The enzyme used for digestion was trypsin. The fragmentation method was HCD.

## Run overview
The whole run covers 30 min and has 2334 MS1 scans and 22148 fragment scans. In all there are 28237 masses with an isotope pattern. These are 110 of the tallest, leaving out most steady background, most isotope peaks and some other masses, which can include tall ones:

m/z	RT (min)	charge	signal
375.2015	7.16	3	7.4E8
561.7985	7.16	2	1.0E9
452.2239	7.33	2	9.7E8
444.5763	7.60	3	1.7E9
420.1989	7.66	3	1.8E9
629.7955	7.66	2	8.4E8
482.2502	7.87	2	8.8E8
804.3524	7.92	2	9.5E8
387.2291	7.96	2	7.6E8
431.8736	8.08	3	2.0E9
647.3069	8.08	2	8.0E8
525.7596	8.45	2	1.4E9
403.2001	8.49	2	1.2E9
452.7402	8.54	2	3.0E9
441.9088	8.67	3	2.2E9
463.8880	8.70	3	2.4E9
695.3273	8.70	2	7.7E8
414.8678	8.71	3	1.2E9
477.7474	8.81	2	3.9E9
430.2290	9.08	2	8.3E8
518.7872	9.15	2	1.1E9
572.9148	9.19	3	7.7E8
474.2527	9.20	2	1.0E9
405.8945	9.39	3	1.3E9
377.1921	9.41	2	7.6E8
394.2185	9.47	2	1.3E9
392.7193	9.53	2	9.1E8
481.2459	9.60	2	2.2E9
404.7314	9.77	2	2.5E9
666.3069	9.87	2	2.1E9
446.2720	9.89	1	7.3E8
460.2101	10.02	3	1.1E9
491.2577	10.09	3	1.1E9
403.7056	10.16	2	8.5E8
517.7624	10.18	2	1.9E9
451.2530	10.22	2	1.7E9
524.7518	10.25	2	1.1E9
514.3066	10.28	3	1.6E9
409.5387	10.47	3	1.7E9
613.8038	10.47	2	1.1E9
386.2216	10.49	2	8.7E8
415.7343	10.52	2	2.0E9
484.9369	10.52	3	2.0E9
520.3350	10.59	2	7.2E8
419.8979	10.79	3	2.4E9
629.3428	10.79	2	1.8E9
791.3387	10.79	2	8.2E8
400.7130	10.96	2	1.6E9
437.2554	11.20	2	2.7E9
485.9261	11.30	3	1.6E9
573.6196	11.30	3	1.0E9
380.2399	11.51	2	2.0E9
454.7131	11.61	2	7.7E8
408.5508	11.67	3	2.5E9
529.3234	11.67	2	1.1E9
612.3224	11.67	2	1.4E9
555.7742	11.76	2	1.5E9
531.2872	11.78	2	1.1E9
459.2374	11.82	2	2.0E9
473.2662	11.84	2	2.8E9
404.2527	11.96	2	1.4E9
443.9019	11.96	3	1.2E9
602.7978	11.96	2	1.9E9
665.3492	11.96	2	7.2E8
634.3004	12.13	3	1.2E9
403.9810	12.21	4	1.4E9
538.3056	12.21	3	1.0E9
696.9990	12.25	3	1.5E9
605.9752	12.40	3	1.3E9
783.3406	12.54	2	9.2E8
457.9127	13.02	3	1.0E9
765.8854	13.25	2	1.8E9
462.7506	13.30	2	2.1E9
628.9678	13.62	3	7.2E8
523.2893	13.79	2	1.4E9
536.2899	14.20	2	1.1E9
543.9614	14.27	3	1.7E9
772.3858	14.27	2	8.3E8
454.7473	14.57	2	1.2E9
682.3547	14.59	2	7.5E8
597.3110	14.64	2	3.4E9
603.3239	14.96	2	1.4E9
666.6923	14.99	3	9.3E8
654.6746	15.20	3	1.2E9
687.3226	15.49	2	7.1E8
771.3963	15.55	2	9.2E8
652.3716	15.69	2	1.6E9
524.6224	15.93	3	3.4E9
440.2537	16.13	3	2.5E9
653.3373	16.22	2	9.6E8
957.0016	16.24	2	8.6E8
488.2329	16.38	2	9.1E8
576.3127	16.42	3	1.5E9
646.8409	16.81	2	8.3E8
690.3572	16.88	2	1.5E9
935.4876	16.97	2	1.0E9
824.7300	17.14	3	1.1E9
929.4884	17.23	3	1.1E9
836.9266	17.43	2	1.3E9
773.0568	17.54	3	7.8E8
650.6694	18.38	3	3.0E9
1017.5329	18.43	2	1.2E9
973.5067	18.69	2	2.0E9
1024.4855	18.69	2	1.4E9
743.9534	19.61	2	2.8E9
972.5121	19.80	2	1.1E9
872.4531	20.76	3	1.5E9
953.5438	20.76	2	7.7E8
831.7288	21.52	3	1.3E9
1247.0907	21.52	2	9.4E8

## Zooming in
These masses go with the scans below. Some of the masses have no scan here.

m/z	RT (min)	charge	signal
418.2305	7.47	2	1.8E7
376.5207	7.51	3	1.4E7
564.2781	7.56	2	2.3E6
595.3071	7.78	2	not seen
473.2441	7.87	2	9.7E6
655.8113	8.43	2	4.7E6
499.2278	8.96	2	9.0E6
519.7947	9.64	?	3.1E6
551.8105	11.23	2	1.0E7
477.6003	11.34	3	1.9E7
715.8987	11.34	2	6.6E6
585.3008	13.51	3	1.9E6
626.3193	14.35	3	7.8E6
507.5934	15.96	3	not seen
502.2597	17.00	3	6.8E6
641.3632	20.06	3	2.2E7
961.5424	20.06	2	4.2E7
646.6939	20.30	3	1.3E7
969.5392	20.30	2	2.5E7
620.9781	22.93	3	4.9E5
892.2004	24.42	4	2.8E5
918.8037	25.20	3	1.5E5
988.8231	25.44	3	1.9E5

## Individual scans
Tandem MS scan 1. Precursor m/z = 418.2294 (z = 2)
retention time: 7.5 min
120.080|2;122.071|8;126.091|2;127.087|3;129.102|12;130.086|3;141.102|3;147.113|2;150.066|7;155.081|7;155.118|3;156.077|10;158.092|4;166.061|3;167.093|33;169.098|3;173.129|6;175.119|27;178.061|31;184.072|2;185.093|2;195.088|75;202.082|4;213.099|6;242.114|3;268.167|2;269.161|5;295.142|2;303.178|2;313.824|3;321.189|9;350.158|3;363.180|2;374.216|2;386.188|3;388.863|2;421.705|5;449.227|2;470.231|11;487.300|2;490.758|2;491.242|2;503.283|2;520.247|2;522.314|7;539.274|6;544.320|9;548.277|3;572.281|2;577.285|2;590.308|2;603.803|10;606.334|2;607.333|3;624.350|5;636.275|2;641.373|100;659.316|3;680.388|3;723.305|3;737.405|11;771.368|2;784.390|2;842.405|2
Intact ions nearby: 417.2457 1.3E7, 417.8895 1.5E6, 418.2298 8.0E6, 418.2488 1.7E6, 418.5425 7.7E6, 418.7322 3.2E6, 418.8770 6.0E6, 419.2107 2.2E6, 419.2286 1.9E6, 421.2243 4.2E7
Peak identities:
| m/z | ion |
|---|---|
| 127.09 | int PG-CO |
| 155.08 | int PG |
| 158.09 | y1-NH3 |
| 167.09 | a2 |
| 175.12 | y1 |
| 195.09 | b2 |
| 268.17 | int PGL |
| 303.18 | y3 |
| 321.19 | y7^2 |
| 374.22 | y4 |
| 487.30 | y5 |
| 544.32 | y6 |
| 590.31 | b7 |
| 624.35 | y7-NH3 |
| 641.37 | y7 |
Peptide candidates: {"GHPGLAGAR": "high"}

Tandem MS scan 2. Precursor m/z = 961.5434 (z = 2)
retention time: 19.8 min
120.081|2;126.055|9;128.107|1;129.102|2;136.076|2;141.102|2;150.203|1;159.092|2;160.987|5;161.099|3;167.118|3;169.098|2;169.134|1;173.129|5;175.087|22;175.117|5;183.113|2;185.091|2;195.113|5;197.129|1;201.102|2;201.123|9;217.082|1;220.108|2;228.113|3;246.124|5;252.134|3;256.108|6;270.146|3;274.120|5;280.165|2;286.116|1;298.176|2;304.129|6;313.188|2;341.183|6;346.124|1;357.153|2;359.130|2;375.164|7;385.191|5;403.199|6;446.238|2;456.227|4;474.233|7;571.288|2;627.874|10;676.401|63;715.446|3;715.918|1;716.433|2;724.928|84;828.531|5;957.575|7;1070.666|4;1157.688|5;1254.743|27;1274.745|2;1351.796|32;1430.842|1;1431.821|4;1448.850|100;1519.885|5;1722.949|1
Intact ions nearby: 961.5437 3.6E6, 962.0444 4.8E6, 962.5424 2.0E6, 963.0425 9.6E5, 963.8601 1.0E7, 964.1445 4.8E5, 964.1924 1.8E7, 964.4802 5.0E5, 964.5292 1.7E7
Peak identities:
| m/z | ion |
|---|---|
| 141.10 | int AP-CO |
| 159.09 | Imm-W |
| 167.12 | int PP-CO |
| 169.10 | int AP |
| 173.13 | a2 |
| 175.12 | y1 |
| 183.11 | b2-H2O |
| 185.09 | int PS |
| 195.11 | int PP |
| 201.12 | b2 |
| 246.12 | int W(ox)A-CO |
| 274.12 | int W(ox)A |
| 280.17 | int PSI-H2O |
| 286.12 | int TW(ox)-H2O |
| 298.18 | int PSI |
| 304.13 | int TW(ox) |
| 357.15 | int TW(ox)A-H2O |
| 375.16 | int TW(ox)A |
| 385.19 | b3-H2O |
| 403.20 | b3 |
| 446.24 | a4 |
| 456.23 | b4-H2O |
| 474.23 | b4 |
| 571.29 | b5 |
| 627.87 | y11^2 |
| 676.40 | y12^2 |
| 715.45 | y6 |
| 715.92 | y13-H2O^2 |
| 724.93 | y13^2 |
| 828.53 | y7 |
| 957.58 | y8 |
| 1070.67 | y9 |
| 1157.69 | y10 |
| 1254.74 | y11 |
| 1351.80 | y12 |
| 1430.84 | y13-H2O |
| 1431.82 | y13-NH3 |
| 1448.85 | y13 |
| 1519.89 | y14 |
Peptide candidates: {"VTW(ox)APPPSIELTNLLVR": "fairly high"}

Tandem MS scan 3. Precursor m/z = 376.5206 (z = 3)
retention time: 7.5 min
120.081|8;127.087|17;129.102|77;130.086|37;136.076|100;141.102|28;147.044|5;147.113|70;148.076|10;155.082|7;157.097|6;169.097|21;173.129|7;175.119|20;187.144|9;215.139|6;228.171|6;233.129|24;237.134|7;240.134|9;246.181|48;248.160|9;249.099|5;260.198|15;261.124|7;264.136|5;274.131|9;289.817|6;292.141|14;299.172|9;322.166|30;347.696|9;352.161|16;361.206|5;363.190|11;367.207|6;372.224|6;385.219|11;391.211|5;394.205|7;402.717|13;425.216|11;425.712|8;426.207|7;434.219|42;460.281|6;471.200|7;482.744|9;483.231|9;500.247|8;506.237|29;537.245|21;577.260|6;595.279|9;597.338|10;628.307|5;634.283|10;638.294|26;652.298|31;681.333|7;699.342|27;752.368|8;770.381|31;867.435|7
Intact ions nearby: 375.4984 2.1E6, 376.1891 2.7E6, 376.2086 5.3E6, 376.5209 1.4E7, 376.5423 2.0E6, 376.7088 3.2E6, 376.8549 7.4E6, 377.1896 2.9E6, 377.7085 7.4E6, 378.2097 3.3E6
Peak identities:
| m/z | ion |
|---|---|
| 129.10 | y1-H2O |
| 130.09 | y1-NH3 |
| 136.08 | Imm-Y |
| 141.10 | int PA-CO |
| 147.11 | y1 |
| 169.10 | int PA |
| 233.13 | a2 |
| 240.13 | int PAA |
| 248.16 | y2 |
| 261.12 | b2 |
| 289.82 | y8^3 |
| 322.17 | y9^3 |
| 367.21 | y3-H2O |
| 385.22 | y3 |
| 425.22 | y8-H2O^2 |
| 434.22 | y8^2 |
| 482.74 | y9^2 |
| 500.25 | b5 |
| 628.31 | b6 |
| 681.33 | y6-H2O |
| 699.34 | y6 |
| 752.37 | y7-H2O |
| 770.38 | y7 |
| 867.44 | y8 |
Peptide candidates: {"YPPAAQDHTK": "high"}

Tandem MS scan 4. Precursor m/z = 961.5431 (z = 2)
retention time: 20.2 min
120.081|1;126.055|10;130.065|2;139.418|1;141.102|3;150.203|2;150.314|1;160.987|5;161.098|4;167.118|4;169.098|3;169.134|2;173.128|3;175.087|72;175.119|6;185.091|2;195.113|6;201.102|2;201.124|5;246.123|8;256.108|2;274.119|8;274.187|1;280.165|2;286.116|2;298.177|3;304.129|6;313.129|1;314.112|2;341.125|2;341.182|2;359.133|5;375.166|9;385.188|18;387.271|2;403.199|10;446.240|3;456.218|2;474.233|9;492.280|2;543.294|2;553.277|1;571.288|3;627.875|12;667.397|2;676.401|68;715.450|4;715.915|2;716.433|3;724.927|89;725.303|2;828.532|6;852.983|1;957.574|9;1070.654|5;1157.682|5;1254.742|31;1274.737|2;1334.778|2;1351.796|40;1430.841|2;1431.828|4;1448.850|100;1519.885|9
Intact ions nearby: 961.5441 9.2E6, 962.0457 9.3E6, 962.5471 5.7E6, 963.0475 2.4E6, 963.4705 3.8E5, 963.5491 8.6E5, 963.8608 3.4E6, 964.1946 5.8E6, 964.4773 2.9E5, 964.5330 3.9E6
The same precursor as scan 2 and at about the same time. Recurring here: that scan's y10, y11, y11^2, y12, y12^2, y13, y13^2 and y14.
Peak identities:
| m/z | ion |
|---|---|
| 141.10 | int AP-CO |
| 167.12 | int PP-CO |
| 169.10 | int AP |
| 173.13 | a2 |
| 175.12 | y1 |
| 185.09 | int PS |
| 195.11 | int PP |
| 201.12 | b2 |
| 246.12 | int W(ox)A-CO |
| 274.12 | int W(ox)A |
| 274.19 | y2 |
| 280.17 | int PSI-H2O |
| 298.18 | int PSI |
| 304.13 | int TW(ox) |
| 375.17 | int TW(ox)A |
| 385.19 | b3-H2O |
| 387.27 | y3 |
| 403.20 | b3 |
| 446.24 | a4 |
| 474.23 | b4 |
| 492.28 | int PPPSI |
| 543.29 | a5 |
| 553.28 | b5-H2O |
| 571.29 | b5 |
| 627.88 | y11^2 |
| 667.40 | y12-H2O^2 |
| 676.40 | y12^2 |
| 715.45 | y6 |
| 724.93 | y13^2 |
| 828.53 | y7 |
| 957.57 | y8 |
| 1070.65 | y9 |
| 1157.68 | y10 |
| 1254.74 | y11 |
| 1334.78 | y12-NH3 |
| 1351.80 | y12 |
| 1430.84 | y13-H2O |
| 1431.83 | y13-NH3 |
| 1448.85 | y13 |
| 1519.89 | y14 |
Peptide candidates: {"VTW(ox)APPPSIELTNLLVR": "fairly high"}

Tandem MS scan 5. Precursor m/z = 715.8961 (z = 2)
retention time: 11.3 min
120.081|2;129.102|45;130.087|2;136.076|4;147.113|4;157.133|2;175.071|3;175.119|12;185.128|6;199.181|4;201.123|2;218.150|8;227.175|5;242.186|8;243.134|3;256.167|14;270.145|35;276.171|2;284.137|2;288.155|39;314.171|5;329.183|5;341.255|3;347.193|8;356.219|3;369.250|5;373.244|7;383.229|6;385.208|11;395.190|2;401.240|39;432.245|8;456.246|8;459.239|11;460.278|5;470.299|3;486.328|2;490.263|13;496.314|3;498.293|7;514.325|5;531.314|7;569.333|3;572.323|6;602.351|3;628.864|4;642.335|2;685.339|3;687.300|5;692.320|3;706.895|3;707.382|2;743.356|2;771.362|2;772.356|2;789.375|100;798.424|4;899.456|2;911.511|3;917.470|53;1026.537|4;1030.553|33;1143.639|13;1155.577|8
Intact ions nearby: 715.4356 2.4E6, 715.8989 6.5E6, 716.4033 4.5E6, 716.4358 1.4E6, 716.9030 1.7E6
Peak identities:
| m/z | ion |
|---|---|
| 175.07 | b2 |
| 175.12 | y1 |
| 199.18 | int IL-CO |
| 201.12 | int SI |
| 227.18 | int IL |
| 242.19 | int IK |
| 270.15 | b3-H2O |
| 288.16 | b3 |
| 373.24 | a4 |
| 383.23 | b4-H2O |
| 395.19 | y7^2 |
| 401.24 | b4 |
| 459.24 | y8^2 |
| 486.33 | a5 |
| 490.26 | y4 |
| 496.31 | b5-H2O |
| 514.33 | b5 |
| 572.32 | y10^2 |
| 628.86 | y11^2 |
| 692.32 | y6 |
| 706.90 | precursor-H2O^2 |
| 707.38 | precursor-NH3^2 |
| 771.36 | y7-H2O |
| 789.38 | y7 |
| 899.46 | y8-H2O |
| 917.47 | y8 |
| 1030.55 | y9 |
| 1143.64 | y10 |
Peptide candidates: {"SSILIKPSDSVER": "high"}

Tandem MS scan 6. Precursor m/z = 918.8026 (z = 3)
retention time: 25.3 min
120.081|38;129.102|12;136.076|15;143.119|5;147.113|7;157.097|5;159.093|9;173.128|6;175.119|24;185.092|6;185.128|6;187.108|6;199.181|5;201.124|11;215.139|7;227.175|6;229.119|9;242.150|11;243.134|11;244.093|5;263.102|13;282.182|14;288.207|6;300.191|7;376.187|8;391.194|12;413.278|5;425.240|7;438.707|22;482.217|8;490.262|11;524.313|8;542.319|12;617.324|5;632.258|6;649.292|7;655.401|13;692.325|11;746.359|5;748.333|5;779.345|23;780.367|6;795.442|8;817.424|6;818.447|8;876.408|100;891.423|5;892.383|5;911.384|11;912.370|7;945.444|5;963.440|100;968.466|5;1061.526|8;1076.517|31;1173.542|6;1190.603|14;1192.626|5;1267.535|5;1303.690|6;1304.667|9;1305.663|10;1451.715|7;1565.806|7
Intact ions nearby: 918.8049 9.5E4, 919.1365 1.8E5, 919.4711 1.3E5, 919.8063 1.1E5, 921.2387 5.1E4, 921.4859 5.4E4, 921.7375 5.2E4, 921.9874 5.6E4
Peak identities:
| m/z | ion |
|---|---|
| 120.08 | Imm-F |
| 136.08 | Imm-Y |
| 157.10 | int SP-CO |
| 173.13 | int SL-CO |
| 175.12 | y1 |
| 185.09 | int SP |
| 187.11 | b2 |
| 199.18 | int LL-CO |
| 201.12 | int SL |
| 215.14 | int LE-CO |
| 227.18 | int LL |
| 229.12 | int DL |
| 243.13 | int LE |
| 244.09 | int NE |
| 263.10 | int FD |
| 282.18 | b3-H2O |
| 300.19 | b3 |
| 376.19 | int LFD |
| 391.19 | y3 |
| 413.28 | b4 |
| 438.71 | y8^2 |
| 482.22 | y9^2 |
| 490.26 | y4 |
| 524.31 | b5-H2O |
| 542.32 | b5 |
| 655.40 | b6 |
| 692.33 | y6 |
| 779.35 | y7 |
| 876.41 | y8 |
| 945.44 | y9-H2O |
| 963.44 | y9 |
| 1076.52 | y10 |
| 1190.60 | b10 |
| 1303.69 | b11 |
| 1451.72 | y13 |
Peptide candidates: {"VSLLEIYNEELFDLLSPSSDVSER": "fairly high"}

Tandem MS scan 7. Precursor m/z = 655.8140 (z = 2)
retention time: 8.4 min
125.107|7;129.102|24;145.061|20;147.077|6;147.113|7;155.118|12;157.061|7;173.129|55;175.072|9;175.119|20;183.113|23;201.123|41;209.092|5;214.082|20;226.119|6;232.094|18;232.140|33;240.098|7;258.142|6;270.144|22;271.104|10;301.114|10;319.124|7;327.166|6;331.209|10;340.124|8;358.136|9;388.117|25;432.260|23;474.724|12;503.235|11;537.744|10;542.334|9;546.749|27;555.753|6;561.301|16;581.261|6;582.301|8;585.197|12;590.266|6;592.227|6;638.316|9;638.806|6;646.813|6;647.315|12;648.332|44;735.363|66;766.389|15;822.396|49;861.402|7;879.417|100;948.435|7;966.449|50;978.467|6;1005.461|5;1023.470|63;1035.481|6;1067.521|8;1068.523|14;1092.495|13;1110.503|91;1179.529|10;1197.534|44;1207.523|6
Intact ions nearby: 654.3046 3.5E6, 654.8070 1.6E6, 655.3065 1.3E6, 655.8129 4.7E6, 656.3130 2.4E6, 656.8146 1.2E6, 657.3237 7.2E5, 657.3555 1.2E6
Peak identities:
| m/z | ion |
|---|---|
| 145.06 | int SG |
| 147.08 | int SS-CO |
| 157.06 | int SS-H2O |
| 173.13 | a2 |
| 175.07 | int SS |
| 175.12 | y1 |
| 183.11 | b2-H2O |
| 201.12 | b2 |
| 214.08 | int SSG-H2O |
| 232.09 | int SSG |
| 232.14 | y2 |
| 270.14 | b3-H2O |
| 319.12 | int SSGS |
| 327.17 | b4-H2O |
| 331.21 | y3 |
| 432.26 | y4 |
| 474.72 | y10-H2O^2 |
| 503.24 | y11-H2O^2 |
| 546.75 | y12-H2O^2 |
| 555.75 | y12^2 |
| 561.30 | y5 |
| 590.27 | y13-H2O^2 |
| 646.81 | precursor-H2O^2 |
| 648.33 | y6 |
| 735.36 | y7 |
| 822.40 | y8 |
| 861.40 | y9-H2O |
| 879.42 | y9 |
| 948.44 | y10-H2O |
| 966.45 | y10 |
| 1005.46 | y11-H2O |
| 1023.47 | y11 |
| 1092.50 | y12-H2O |
| 1110.50 | y12 |
| 1179.53 | y13-H2O |
| 1197.53 | y13 |
Peptide candidates: {"LSSGSGSSSETVGR": "high"}

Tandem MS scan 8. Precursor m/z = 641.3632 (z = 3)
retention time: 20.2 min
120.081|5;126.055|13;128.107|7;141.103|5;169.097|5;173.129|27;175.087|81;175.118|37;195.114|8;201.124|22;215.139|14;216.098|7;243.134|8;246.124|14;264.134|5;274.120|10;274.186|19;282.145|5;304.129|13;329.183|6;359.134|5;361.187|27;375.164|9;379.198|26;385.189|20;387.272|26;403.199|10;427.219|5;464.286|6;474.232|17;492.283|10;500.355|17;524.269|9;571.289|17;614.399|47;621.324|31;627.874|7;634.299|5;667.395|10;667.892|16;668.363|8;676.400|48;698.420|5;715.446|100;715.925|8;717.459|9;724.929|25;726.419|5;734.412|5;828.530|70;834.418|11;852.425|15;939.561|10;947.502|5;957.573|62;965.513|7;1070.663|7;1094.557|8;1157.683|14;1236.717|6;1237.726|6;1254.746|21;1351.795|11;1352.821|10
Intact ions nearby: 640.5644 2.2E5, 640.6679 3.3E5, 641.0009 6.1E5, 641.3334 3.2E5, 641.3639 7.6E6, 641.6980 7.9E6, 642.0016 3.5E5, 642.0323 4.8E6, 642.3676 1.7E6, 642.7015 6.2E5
The same neutral mass as scan 4, in a different charge state and at about the same time. Recurring here: scan 4's y8, y9, y10, y11, y11^2, y12, y12^2 and y13^2.
Peak identities:
| m/z | ion |
|---|---|
| 141.10 | int AP-CO |
| 169.10 | int AP |
| 173.13 | a2 |
| 175.12 | y1 |
| 195.11 | int PP |
| 201.12 | b2 |
| 215.14 | int LT |
| 216.10 | int TN |
| 243.13 | int IE |
| 246.12 | int W(ox)A-CO |
| 264.13 | int PPS-H2O |
| 274.12 | int W(ox)A |
| 274.19 | y2 |
| 282.15 | int PPS |
| 304.13 | int TW(ox) |
| 329.18 | int LTN |
| 375.16 | int TW(ox)A |
| 379.20 | int PPPS |
| 385.19 | b3-H2O |
| 387.27 | y3 |
| 403.20 | b3 |
| 427.22 | int PSIE |
| 474.23 | b4 |
| 492.28 | int PPPSI |
| 500.36 | y4 |
| 524.27 | int PPSIE |
| 571.29 | b5 |
| 614.40 | y5 |
| 621.32 | int PPPSIE |
| 627.87 | y11^2 |
| 667.40 | y12-H2O^2 |
| 667.89 | y12-NH3^2 |
| 676.40 | y12^2 |
| 698.42 | y6-NH3 |
| 715.45 | y6 |
| 715.93 | y13-H2O^2 |
| 724.93 | y13^2 |
| 828.53 | y7 |
| 834.42 | b8-H2O |
| 852.43 | b8 |
| 939.56 | y8-H2O |
| 947.50 | b9-H2O |
| 957.57 | y8 |
| 965.51 | b9 |
| 1070.66 | y9 |
| 1094.56 | b10 |
| 1157.68 | y10 |
| 1236.72 | y11-H2O |
| 1237.73 | y11-NH3 |
| 1254.75 | y11 |
| 1351.80 | y12 |
Peptide candidates: {"VTW(ox)APPPSIELTNLLVR": "fairly high"}

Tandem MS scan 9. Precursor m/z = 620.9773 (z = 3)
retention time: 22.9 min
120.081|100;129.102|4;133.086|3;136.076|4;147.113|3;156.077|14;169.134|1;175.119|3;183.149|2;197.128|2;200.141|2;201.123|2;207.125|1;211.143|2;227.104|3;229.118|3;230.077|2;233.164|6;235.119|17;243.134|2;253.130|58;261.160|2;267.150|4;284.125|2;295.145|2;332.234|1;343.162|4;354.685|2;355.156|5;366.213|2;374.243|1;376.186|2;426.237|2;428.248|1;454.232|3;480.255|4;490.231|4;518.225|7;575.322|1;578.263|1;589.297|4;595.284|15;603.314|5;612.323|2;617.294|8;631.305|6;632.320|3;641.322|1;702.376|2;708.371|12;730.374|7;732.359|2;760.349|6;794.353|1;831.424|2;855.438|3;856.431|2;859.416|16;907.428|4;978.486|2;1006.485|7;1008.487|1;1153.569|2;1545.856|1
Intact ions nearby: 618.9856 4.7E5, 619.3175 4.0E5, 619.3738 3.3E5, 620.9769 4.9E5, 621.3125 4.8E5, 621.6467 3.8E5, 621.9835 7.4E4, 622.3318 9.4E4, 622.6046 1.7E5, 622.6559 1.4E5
Peak identities:
| m/z | ion |
|---|---|
| 120.08 | Imm-F |
| 136.08 | Imm-Y |
| 156.08 | y1 |
| 169.13 | a2 |
| 183.15 | int IP-CO |
| 197.13 | b2 |
| 201.12 | int ID-CO |
| 211.14 | int IP |
| 227.10 | int PE |
| 229.12 | int ID |
| 230.08 | int DN |
| 233.16 | int FI-CO |
| 235.12 | y2-H2O |
| 243.13 | int LE |
| 253.13 | y2 |
| 261.16 | int FI |
| 267.15 | int FF-CO |
| 284.13 | int PEG |
| 295.15 | int FF |
| 343.16 | int IDN |
| 354.69 | y6^2 |
| 366.21 | y3 |
| 376.19 | int FID |
| 426.24 | a5 |
| 454.23 | b5 |
| 480.26 | y4 |
| 490.23 | int FIDN |
| 518.23 | int PEGAY |
| 578.26 | y5-NH3 |
| 589.30 | a6 |
| 595.28 | y5 |
| 617.29 | b6 |
| 631.31 | int PEGAYL |
| 708.37 | y6 |
| 730.37 | b7 |
| 831.42 | a8 |
| 855.44 | y7 |
| 859.42 | b8 |
| 978.49 | a9 |
| 1006.49 | b9 |
| 1153.57 | b10 |
Peptide candidates: {"VPEGAYLEFFIDNIPH": "high"}

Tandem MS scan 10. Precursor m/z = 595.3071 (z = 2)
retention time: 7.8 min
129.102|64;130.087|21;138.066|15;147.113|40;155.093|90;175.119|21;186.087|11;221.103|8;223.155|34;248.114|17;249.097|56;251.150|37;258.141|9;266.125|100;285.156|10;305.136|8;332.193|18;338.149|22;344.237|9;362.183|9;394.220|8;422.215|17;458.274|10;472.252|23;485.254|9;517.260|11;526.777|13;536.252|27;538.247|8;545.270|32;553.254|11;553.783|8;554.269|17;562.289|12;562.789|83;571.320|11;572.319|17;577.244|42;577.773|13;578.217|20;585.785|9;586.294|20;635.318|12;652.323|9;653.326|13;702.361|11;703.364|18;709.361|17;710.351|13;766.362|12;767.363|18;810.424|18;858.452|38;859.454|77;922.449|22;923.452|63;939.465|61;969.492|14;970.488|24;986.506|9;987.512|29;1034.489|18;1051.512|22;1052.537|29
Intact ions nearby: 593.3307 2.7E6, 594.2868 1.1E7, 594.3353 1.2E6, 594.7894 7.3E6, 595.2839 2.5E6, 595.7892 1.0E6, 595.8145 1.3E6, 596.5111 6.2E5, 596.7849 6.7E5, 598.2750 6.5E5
Peak identities:
| m/z | ion |
|---|---|
| 175.12 | y1 |
| 223.16 | a2 |
| 251.15 | b2 |
| 362.18 | b3-H2O |
| 458.27 | y4 |
| 526.78 | y9^2 |
| 572.32 | y5 |
| 586.29 | precursor-H2O^2 |
| 810.42 | y7 |
| 922.45 | y8-NH3 |
| 939.47 | y8 |
| 1052.54 | y9 |
Peptide candidates: {"HLETHNPVSR": "high"}

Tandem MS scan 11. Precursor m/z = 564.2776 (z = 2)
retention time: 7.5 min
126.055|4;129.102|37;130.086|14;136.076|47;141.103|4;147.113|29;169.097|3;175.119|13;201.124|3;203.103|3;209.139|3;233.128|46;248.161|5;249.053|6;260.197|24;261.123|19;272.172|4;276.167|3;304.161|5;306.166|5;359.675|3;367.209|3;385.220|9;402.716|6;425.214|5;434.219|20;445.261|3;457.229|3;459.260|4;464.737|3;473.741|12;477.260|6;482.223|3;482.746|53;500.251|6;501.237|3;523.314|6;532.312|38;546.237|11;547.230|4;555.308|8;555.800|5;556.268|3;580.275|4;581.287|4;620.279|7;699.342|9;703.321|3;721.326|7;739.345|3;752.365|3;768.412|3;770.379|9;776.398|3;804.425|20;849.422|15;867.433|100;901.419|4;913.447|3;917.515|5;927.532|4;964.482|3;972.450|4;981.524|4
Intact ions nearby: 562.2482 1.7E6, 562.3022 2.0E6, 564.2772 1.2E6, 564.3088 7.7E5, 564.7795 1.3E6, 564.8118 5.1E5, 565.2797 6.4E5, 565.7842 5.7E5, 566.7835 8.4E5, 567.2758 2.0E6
Same neutral mass as scan 3, at another charge and at about the same time. Shared peaks include scan 3's y1, y2, y3, y6, y7, y8, y8^2 and y9^2.
Peak identities:
| m/z | ion |
|---|---|
| 129.10 | y1-H2O |
| 130.09 | y1-NH3 |
| 136.08 | Imm-Y |
| 141.10 | int PA-CO |
| 147.11 | y1 |
| 169.10 | int PA |
| 233.13 | a2 |
| 248.16 | y2 |
| 261.12 | b2 |
| 367.21 | y3-H2O |
| 385.22 | y3 |
| 425.21 | y8-H2O^2 |
| 434.22 | y8^2 |
| 473.74 | y9-H2O^2 |
| 482.22 | b9-H2O^2 |
| 482.75 | y9^2 |
| 500.25 | b5 |
| 580.28 | int PPAAQD |
| 620.28 | int PAAQDH |
| 699.34 | y6 |
| 752.37 | y7-H2O |
| 770.38 | y7 |
| 849.42 | y8-H2O |
| 867.43 | y8 |
| 964.48 | y9 |
Peptide candidates: {"YPPAAQDHTK": "high"}

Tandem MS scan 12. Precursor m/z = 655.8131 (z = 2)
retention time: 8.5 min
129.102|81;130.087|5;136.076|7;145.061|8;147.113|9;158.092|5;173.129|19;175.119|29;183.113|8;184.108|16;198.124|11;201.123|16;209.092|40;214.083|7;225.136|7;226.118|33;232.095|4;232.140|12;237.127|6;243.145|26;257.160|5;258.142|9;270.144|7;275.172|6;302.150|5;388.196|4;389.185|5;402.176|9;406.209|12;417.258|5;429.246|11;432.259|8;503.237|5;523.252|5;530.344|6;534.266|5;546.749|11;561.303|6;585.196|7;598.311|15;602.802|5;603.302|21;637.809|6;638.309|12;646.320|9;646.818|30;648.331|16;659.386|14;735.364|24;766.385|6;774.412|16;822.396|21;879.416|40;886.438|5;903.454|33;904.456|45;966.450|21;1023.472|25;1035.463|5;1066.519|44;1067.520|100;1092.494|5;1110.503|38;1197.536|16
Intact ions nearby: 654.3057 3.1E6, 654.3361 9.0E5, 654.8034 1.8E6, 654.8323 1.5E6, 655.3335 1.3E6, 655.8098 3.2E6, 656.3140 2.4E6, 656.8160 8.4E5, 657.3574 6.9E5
The same precursor as scan 7 and at about the same time. Shared peaks include scan 7's y6, y7, y8, y9, y10, y11, y12 and y13.
Peak identities:
| m/z | ion |
|---|---|
| 158.09 | y1-NH3 |
| 173.13 | a2 |
| 175.12 | y1 |
| 183.11 | b2-H2O |
| 201.12 | b2 |
| 214.08 | int SSG-H2O |
| 232.10 | int SSG |
| 232.14 | y2 |
| 270.14 | b3-H2O |
| 432.26 | y4 |
| 503.24 | y11-H2O^2 |
| 546.75 | y12-H2O^2 |
| 561.30 | y5 |
| 648.33 | y6 |
| 735.36 | y7 |
| 822.40 | y8 |
| 879.42 | y9 |
| 966.45 | y10 |
| 1023.47 | y11 |
| 1092.49 | y12-H2O |
| 1110.50 | y12 |
| 1197.54 | y13 |
Peptide candidates: {"LSSGSGSSSETVGR": "high"}
Probable co-eluting peptide: NKYEDEINKR/2 at m/z 654.83, with b2 243.15, b3 406.21, y3 417.26, y4 530.34, y5 659.39, y6 774.41, y7 903.45, y8 1066.52

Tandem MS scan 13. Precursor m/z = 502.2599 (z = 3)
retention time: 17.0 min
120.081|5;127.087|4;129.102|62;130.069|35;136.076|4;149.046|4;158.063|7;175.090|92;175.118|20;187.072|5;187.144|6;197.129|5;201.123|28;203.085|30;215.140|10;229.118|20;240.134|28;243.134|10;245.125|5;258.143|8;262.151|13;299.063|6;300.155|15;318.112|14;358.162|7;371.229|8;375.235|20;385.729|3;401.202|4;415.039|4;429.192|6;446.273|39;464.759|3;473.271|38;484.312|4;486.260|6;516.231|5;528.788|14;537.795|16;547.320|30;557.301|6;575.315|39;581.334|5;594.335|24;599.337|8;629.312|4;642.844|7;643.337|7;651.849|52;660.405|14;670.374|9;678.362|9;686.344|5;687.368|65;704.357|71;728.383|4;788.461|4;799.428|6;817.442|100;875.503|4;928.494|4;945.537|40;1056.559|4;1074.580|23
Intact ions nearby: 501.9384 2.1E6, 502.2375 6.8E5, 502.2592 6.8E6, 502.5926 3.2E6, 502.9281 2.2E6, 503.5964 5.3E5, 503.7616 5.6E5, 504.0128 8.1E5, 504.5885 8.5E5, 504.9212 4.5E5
Peak identities:
| m/z | ion |
|---|---|
| 175.09 | a2 |
| 175.12 | y1 |
| 187.07 | int AD |
| 201.12 | int LS |
| 203.09 | b2 |
| 215.14 | int LE-CO |
| 229.12 | int DL |
| 240.13 | int EK-H2O |
| 243.13 | int LE |
| 245.13 | y2-NH3 |
| 258.14 | int EK |
| 262.15 | y2 |
| 300.16 | int ADL |
| 318.11 | b3 |
| 358.16 | int DLE |
| 371.23 | int LEK |
| 375.24 | y3 |
| 401.20 | int EALS |
| 446.27 | y4 |
| 464.76 | y8-NH3^2 |
| 473.27 | y8^2 |
| 484.31 | int LEKL |
| 528.79 | y9-H2O^2 |
| 537.80 | y9^2 |
| 557.30 | y5-H2O |
| 575.32 | y5 |
| 594.34 | y10^2 |
| 642.84 | y11-H2O^2 |
| 643.34 | y11-NH3^2 |
| 651.85 | y11^2 |
| 678.36 | y12-H2O^2 |
| 686.34 | y6-H2O |
| 687.37 | y12^2 |
| 704.36 | y6 |
| 799.43 | y7-H2O |
| 817.44 | y7 |
| 945.54 | y8 |
| 1056.56 | y9-H2O |
| 1074.58 | y9 |
Peptide candidates: {"MADLEKLEEALSR": "high"}

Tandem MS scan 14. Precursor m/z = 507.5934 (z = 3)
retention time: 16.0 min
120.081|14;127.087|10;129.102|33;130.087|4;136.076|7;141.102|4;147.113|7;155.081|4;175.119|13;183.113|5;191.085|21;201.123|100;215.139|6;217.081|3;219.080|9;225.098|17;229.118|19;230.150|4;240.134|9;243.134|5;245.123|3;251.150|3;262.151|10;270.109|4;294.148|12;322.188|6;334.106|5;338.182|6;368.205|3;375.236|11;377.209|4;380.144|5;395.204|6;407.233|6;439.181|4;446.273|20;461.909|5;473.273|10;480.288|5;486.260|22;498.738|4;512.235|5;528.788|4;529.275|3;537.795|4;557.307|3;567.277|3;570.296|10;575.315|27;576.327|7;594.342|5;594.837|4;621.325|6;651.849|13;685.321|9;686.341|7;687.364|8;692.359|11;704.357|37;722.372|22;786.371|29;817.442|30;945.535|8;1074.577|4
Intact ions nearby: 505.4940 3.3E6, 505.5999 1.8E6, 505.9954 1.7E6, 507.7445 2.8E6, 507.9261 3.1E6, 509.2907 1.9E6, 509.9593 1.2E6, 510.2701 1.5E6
Relative to scan 13, the neutral mass is about 16.00 Da heavier. Shared peaks include scan 13's y6, y7, y8, y8^2, y9, y9^2, y11^2 and y12^2. Moved by the same mass: that scan's b2 to 219.08, b3 to 334.11.
Peak identities:
| m/z | ion |
|---|---|
| 155.08 | b2-CH4SO |
| 175.12 | y1 |
| 191.09 | a2 |
| 219.08 | b2 |
| 245.12 | y2-NH3 |
| 262.15 | y2 |
| 270.11 | b3-CH4SO |
| 334.11 | b3 |
| 375.24 | y3 |
| 446.27 | y4 |
| 473.27 | y8^2 |
| 486.26 | precursor-CH4SO^3 |
| 512.24 | b5-CH4SO |
| 528.79 | y9-H2O^2 |
| 529.28 | y9-NH3^2 |
| 537.80 | y9^2 |
| 557.31 | y5-H2O |
| 575.32 | y5 |
| 651.85 | y11^2 |
| 686.34 | y6-H2O |
| 687.36 | y12^2 |
| 704.36 | y6 |
| 817.44 | y7 |
| 945.54 | y8 |
| 1074.58 | y9 |
Peptide candidates: {"M(ox)ADLEKLEEALSR": "high"}

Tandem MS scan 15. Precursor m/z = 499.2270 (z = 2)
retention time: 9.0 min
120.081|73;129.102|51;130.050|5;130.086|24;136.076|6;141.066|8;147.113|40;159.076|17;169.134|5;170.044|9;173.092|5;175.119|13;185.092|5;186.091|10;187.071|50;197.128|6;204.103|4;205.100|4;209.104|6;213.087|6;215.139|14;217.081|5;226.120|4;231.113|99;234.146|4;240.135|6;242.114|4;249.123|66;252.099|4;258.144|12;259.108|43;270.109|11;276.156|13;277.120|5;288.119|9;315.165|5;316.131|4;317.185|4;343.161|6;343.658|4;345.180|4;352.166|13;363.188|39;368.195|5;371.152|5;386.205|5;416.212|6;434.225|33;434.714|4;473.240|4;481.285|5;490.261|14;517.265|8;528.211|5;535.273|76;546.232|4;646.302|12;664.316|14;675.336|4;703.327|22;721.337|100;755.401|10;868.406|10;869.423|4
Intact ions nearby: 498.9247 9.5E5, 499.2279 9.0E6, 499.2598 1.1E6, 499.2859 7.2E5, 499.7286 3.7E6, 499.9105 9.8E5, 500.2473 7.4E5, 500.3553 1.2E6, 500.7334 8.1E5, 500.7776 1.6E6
Peak identities:
| m/z | ion |
|---|---|
| 120.08 | Imm-F |
| 129.10 | y1-H2O |
| 130.09 | y1-NH3 |
| 141.07 | int AS-H2O |
| 147.11 | y1 |
| 159.08 | int AS |
| 173.09 | int TA |
| 187.07 | int GE |
| 205.10 | int FG |
| 209.10 | y4-NH3^2 |
| 217.08 | int SE |
| 249.12 | a2 |
| 258.14 | y2-H2O |
| 259.11 | b2-H2O |
| 270.11 | int GET-H2O |
| 276.16 | y2 |
| 277.12 | b2 |
| 288.12 | int GET |
| 316.13 | b3-H2O |
| 345.18 | y3-H2O |
| 352.17 | y7-H2O^2 |
| 363.19 | y3 |
| 416.21 | y4-H2O |
| 434.23 | y4 |
| 517.27 | y5-H2O |
| 535.27 | y5 |
| 646.30 | y6-H2O |
| 664.32 | y6 |
| 703.33 | y7-H2O |
| 721.34 | y7 |
| 868.41 | y8 |
Peptide candidates: {"EFGETASEK": "high"}

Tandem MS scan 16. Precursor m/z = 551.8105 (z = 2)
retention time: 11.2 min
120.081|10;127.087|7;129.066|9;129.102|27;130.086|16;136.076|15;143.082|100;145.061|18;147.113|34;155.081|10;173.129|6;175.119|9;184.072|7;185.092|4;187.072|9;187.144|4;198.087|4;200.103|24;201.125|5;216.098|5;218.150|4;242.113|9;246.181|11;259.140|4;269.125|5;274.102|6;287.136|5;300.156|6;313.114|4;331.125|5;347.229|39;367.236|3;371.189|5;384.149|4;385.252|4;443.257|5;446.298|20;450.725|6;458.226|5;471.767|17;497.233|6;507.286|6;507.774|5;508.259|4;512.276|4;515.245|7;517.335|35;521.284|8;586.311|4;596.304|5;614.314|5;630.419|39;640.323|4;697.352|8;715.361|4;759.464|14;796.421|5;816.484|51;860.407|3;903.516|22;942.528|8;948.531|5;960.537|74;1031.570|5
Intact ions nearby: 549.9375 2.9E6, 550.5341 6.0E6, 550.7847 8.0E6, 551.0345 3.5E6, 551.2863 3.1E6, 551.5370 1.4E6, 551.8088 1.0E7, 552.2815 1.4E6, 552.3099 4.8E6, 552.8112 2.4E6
Peak identities:
| m/z | ion |
|---|---|
| 129.07 | int AG |
| 129.10 | y1-H2O |
| 130.09 | y1-NH3 |
| 143.08 | b2 |
| 145.06 | int GS |
| 147.11 | y1 |
| 173.13 | int VT-CO |
| 187.07 | int GE |
| 198.09 | int AGS-H2O |
| 200.10 | b3 |
| 201.13 | int VT |
| 216.10 | int AGS |
| 246.18 | y2 |
| 259.14 | a4 |
| 269.13 | b4-H2O |
| 274.10 | int SGE |
| 287.14 | b4 |
| 300.16 | int GEL |
| 331.13 | int GSGE |
| 347.23 | y3 |
| 443.26 | y9-H2O^2 |
| 446.30 | y4 |
| 471.77 | y10-H2O^2 |
| 507.29 | y11-H2O^2 |
| 507.77 | y11-NH3^2 |
| 517.34 | y5 |
| 630.42 | y6 |
| 759.46 | y7 |
| 816.48 | y8 |
| 903.52 | y9 |
| 942.53 | y10-H2O |
| 960.54 | y10 |
| 1031.57 | y11 |
Peptide candidates: {"AAGSGELAVTVK": "high"}

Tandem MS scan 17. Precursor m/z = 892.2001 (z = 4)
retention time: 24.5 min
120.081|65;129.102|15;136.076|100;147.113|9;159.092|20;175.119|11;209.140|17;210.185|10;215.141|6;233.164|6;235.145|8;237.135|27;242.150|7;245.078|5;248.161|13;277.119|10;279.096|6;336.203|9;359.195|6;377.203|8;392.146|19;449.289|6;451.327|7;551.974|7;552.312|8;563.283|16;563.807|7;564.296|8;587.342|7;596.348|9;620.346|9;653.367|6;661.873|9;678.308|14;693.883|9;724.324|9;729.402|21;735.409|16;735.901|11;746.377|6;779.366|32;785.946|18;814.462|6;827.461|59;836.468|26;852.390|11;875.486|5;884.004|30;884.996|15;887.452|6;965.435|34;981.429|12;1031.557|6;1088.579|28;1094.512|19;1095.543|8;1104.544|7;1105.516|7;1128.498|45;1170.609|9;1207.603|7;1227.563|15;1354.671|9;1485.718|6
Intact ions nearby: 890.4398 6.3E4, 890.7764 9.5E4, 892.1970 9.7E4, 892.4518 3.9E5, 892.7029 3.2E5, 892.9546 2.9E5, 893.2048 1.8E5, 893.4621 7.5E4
Peak identities:
| m/z | ion |
|---|---|
| 120.08 | Imm-F |
| 129.10 | y1-H2O |
| 136.08 | Imm-Y |
| 147.11 | y1 |
| 159.09 | Imm-W |
| 209.14 | a2 |
| 215.14 | int LT |
| 237.14 | b2 |
| 245.08 | int ED |
| 248.16 | y2 |
| 277.12 | int FE |
| 279.10 | int DY |
| 336.20 | b3 |
| 359.20 | y3-H2O |
| 377.20 | y3 |
| 392.15 | int FED |
| 449.29 | b4 |
| 563.28 | y4 |
| 563.81 | b10^2 |
| 620.35 | b11^2 |
| 678.31 | y5 |
| 693.88 | b12^2 |
| 729.40 | b13^2 |
| 779.37 | y6 |
| 785.95 | b14^2 |
| 827.46 | b15-H2O^2 |
| 836.47 | b15^2 |
| 884.00 | b16-H2O^2 |
| 965.44 | y7 |
| 1088.58 | b19^2 |
| 1128.50 | y8 |
| 1227.56 | y9 |
Peptide candidates: {"HVVLSQDIPHIFALTLFEDYVYWTDWETK": "high"}

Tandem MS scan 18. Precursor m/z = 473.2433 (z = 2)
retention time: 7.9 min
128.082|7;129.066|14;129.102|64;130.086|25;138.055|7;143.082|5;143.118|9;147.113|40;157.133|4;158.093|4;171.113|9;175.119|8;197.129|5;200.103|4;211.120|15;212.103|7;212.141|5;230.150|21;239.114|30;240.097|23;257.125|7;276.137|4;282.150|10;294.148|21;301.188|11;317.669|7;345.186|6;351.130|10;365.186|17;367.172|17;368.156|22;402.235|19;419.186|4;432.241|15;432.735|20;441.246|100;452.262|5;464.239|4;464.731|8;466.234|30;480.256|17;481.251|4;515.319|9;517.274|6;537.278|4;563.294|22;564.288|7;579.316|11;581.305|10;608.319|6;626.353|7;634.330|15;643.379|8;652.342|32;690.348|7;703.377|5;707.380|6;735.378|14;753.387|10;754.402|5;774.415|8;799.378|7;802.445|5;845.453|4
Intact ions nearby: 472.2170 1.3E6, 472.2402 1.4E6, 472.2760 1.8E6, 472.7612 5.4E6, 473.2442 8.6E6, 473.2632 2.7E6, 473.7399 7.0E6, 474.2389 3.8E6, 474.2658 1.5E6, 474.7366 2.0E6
Peak identities:
| m/z | ion |
|---|---|
| 129.10 | y1-H2O |
| 130.09 | y1-NH3 |
| 147.11 | y1 |
| 230.15 | y2-CH4SO |
| 239.11 | b2-H2O |
| 240.10 | b2-NH3 |
| 257.13 | b2 |
| 276.14 | y2-H2O |
| 294.15 | y2 |
| 345.19 | y6^2 |
| 441.25 | b4 |
| 464.24 | precursor-H2O^2 |
| 464.73 | precursor-NH3^2 |
| 634.33 | b6-H2O |
| 652.34 | b6 |
| 735.38 | b7-CH4SO |
| 799.38 | b7 |
Peptide candidates: {"QQALPNM(ox)K": "medium"}
Probable co-eluting peptide: VAASVGNAQK/2 at m/z 472.76, with b2 171.11, y5 517.27, y7 703.38, y8 774.42, y9 845.45

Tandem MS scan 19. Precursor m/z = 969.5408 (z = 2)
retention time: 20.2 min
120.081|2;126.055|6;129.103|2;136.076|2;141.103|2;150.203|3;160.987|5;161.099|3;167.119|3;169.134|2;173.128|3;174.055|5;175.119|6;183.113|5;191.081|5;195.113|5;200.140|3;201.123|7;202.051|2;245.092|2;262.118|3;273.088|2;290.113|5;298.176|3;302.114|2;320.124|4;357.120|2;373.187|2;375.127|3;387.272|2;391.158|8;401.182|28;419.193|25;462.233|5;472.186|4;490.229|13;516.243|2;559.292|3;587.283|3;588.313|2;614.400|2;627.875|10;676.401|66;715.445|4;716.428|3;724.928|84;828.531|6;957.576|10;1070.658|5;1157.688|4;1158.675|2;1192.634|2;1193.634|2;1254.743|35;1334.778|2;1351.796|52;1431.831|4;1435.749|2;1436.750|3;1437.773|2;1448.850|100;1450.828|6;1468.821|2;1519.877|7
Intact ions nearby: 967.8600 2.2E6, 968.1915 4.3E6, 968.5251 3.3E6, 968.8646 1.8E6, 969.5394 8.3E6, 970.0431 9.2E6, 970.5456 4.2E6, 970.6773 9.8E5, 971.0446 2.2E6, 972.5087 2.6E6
Relative to scan 2, this peptide measures about 15.99 Da heavier. Recurring here: scan 2's y10, y11, y11^2, y12, y12^2, y13, y13^2 and y14. Moved by the same mass: that scan's b3 to 419.19, b4 to 490.23, b5 to 587.28.
Peak identities:
| m/z | ion |
|---|---|
| 167.12 | int PP-CO |
| 173.13 | a2 |
| 175.12 | y1 |
| 183.11 | b2-H2O |
| 195.11 | int PP |
| 201.12 | b2 |
| 262.12 | int W(diox)A-CO |
| 290.11 | int W(diox)A |
| 298.18 | int PSI |
| 302.11 | int TW(diox)-H2O |
| 320.12 | int TW(diox) |
| 387.27 | y3 |
| 401.18 | b3-H2O |
| 419.19 | b3 |
| 462.23 | a4 |
| 490.23 | b4 |
| 559.29 | a5 |
| 587.28 | b5 |
| 614.40 | y5 |
| 627.88 | y11^2 |
| 676.40 | y12^2 |
| 715.45 | y6 |
| 724.93 | y13^2 |
| 828.53 | y7 |
| 957.58 | y8 |
| 1070.66 | y9 |
| 1157.69 | y10 |
| 1254.74 | y11 |
| 1334.78 | y12-NH3 |
| 1351.80 | y12 |
| 1431.83 | y13-NH3 |
| 1448.85 | y13 |
| 1519.88 | y14 |
Peptide candidates: {"VTW(diox)APPPSIELTNLLVR": "fairly high"}

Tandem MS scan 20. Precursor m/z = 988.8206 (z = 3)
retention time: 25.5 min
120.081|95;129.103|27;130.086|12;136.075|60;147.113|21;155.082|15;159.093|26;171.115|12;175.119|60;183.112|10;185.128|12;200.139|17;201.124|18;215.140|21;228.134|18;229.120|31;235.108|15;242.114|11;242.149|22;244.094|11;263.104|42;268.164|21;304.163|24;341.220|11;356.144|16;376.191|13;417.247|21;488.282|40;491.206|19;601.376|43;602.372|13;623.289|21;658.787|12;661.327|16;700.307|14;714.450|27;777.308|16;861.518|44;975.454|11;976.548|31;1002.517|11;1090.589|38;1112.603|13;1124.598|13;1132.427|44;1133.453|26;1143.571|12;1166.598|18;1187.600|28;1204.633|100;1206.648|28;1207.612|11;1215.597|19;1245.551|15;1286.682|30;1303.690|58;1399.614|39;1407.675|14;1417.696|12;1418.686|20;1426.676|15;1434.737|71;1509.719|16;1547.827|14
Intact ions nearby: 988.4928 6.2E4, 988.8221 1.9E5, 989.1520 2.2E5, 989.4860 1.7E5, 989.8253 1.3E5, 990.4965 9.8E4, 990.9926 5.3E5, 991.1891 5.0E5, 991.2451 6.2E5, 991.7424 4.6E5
Peak identities:
| m/z | ion |
|---|---|
| 120.08 | Imm-F |
| 175.12 | y1 |
| 185.13 | int IA |
| 201.12 | int DL-CO |
| 215.14 | int TI |
| 229.12 | int DL |
| 235.11 | a2 |
| 263.10 | b2 |
| 304.16 | y2 |
| 356.14 | int PEE |
| 376.19 | b3 |
| 417.25 | y3 |
| 488.28 | y4 |
| 491.21 | b4 |
| 601.38 | y5 |
| 714.45 | y6 |
| 777.31 | b7 |
| 861.52 | y7 |
| 976.55 | y8 |
| 1090.59 | y9 |
| 1132.43 | b10 |
| 1187.60 | y10-NH3 |
| 1204.63 | y10 |
| 1245.55 | b11 |
| 1286.68 | y11-NH3 |
| 1303.69 | y11 |
| 1399.61 | b13-H2O |
| 1417.70 | y12-NH3 |
| 1434.74 | y12 |
| 1547.83 | y13 |
Peptide candidates: {"FDLDGDNPEEIATIMVNNDFILAIER": "low", "FDLDGDNPEEIATIMVNNDFILALER": "low"}
The sequence fits with Ile and with Leu.

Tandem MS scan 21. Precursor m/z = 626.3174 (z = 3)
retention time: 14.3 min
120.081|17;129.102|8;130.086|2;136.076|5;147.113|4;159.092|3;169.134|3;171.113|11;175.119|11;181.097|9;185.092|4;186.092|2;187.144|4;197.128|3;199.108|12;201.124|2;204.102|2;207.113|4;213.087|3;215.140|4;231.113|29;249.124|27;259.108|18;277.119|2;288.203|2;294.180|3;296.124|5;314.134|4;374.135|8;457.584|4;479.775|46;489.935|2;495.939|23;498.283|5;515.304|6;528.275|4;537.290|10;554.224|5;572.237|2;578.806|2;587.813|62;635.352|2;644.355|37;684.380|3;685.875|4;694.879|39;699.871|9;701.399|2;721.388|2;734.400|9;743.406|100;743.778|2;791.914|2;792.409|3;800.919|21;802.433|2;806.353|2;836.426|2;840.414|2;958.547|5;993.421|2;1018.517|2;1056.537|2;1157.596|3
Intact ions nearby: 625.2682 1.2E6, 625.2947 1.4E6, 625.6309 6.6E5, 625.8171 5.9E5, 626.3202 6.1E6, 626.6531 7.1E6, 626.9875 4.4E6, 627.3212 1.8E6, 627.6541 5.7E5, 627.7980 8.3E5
Peak identities:
| m/z | ion |
|---|---|
| 120.08 | Imm-F |
| 169.13 | int VP-CO |
| 171.11 | int PT-CO |
| 175.12 | y1 |
| 181.10 | int PT-H2O |
| 185.09 | int PS |
| 187.14 | int TI-CO |
| 197.13 | int VP |
| 199.11 | int PT |
| 201.12 | int SL |
| 213.09 | int DP |
| 215.14 | int TI |
| 249.12 | a2 |
| 259.11 | b2-H2O |
| 277.12 | b2 |
| 296.12 | int DPT-H2O |
| 314.13 | int DPT |
| 374.14 | b3-H2O |
| 479.78 | y9^2 |
| 495.94 | y14^3 |
| 498.28 | y4-NH3 |
| 515.30 | y4 |
| 537.29 | y10^2 |
| 572.24 | b5-H2O |
| 578.81 | y11-H2O^2 |
| 587.81 | y11^2 |
| 635.35 | y12-H2O^2 |
| 644.36 | y12^2 |
| 684.38 | y6-NH3 |
| 685.88 | y13-H2O^2 |
| 694.88 | y13^2 |
| 734.40 | y14-H2O^2 |
| 743.41 | y14^2 |
| 791.91 | y15-H2O^2 |
| 792.41 | y15-NH3^2 |
| 800.92 | y15^2 |
| 958.55 | y9 |
| 1056.54 | y10-NH3 |
| 1157.60 | y11-NH3 |
Peptide candidates: {"EFDPTITDGSLSVPSRR": "high"}

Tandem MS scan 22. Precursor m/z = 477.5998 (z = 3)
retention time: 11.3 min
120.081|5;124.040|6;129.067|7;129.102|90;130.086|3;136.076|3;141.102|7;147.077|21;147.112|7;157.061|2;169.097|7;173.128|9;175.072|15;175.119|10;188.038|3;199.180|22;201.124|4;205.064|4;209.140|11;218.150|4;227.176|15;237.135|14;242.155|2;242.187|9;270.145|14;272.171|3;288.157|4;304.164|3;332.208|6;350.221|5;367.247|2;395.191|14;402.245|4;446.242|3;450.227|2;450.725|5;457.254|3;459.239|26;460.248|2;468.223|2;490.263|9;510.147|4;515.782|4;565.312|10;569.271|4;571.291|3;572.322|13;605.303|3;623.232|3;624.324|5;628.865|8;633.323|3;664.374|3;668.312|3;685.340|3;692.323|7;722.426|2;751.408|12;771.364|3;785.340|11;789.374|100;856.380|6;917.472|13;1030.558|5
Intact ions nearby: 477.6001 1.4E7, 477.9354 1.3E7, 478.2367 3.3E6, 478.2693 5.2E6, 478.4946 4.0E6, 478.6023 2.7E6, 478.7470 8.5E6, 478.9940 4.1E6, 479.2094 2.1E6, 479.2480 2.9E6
Same neutral mass as scan 5, in a different charge state and at about the same time. Shared peaks include that scan's y6, y7, y7^2, y8, y8^2, y9, y10^2 and y11^2.
Peak identities:
| m/z | ion |
|---|---|
| 147.08 | a2 |
| 157.06 | b2-H2O |
| 173.13 | int SI-CO |
| 175.07 | b2 |
| 175.12 | y1 |
| 199.18 | int IL-CO |
| 201.12 | int SI |
| 227.18 | int IL |
| 242.19 | int IK |
| 270.15 | b3-H2O |
| 288.16 | b3 |
| 304.16 | y2 |
| 395.19 | y7^2 |
| 450.73 | y8-NH3^2 |
| 459.24 | y8^2 |
| 490.26 | y4 |
| 515.78 | y9^2 |
| 572.32 | y10^2 |
| 628.87 | y11^2 |
| 692.32 | y6 |
| 771.36 | y7-H2O |
| 789.37 | y7 |
| 917.47 | y8 |
| 1030.56 | y9 |
Peptide candidates: {"SSILIKPSDSVER": "high"}

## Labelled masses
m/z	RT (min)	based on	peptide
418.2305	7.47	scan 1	GHPGLAGAR
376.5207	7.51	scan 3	YPPAAQDHTK
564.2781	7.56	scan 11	YPPAAQDHTK
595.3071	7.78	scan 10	HLETHNPVSR
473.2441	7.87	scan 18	QQALPNM(ox)K (uncertain)
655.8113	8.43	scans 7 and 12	LSSGSGSSSETVGR
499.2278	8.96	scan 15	EFGETASEK
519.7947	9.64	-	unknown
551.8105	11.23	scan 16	AAGSGELAVTVK
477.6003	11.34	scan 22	SSILIKPSDSVER
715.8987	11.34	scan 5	SSILIKPSDSVER
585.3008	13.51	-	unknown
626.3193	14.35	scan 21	EFDPTITDGSLSVPSRR
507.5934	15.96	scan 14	M(ox)ADLEKLEEALSR
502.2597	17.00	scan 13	MADLEKLEEALSR
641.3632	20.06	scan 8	VTW(ox)APPPSIELTNLLVR
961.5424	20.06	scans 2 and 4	VTW(ox)APPPSIELTNLLVR
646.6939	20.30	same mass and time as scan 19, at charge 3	VTW(diox)APPPSIELTNLLVR
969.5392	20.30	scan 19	VTW(diox)APPPSIELTNLLVR
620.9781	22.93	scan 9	VPEGAYLEFFIDNIPH
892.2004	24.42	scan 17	HVVLSQDIPHIFALTLFEDYVYWTDWETK
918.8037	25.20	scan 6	VSLLEIYNEELFDLLSPSSDVSER
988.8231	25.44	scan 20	FDLDGDNPEEIATIMVNNDFILAIER (I or L uncertain)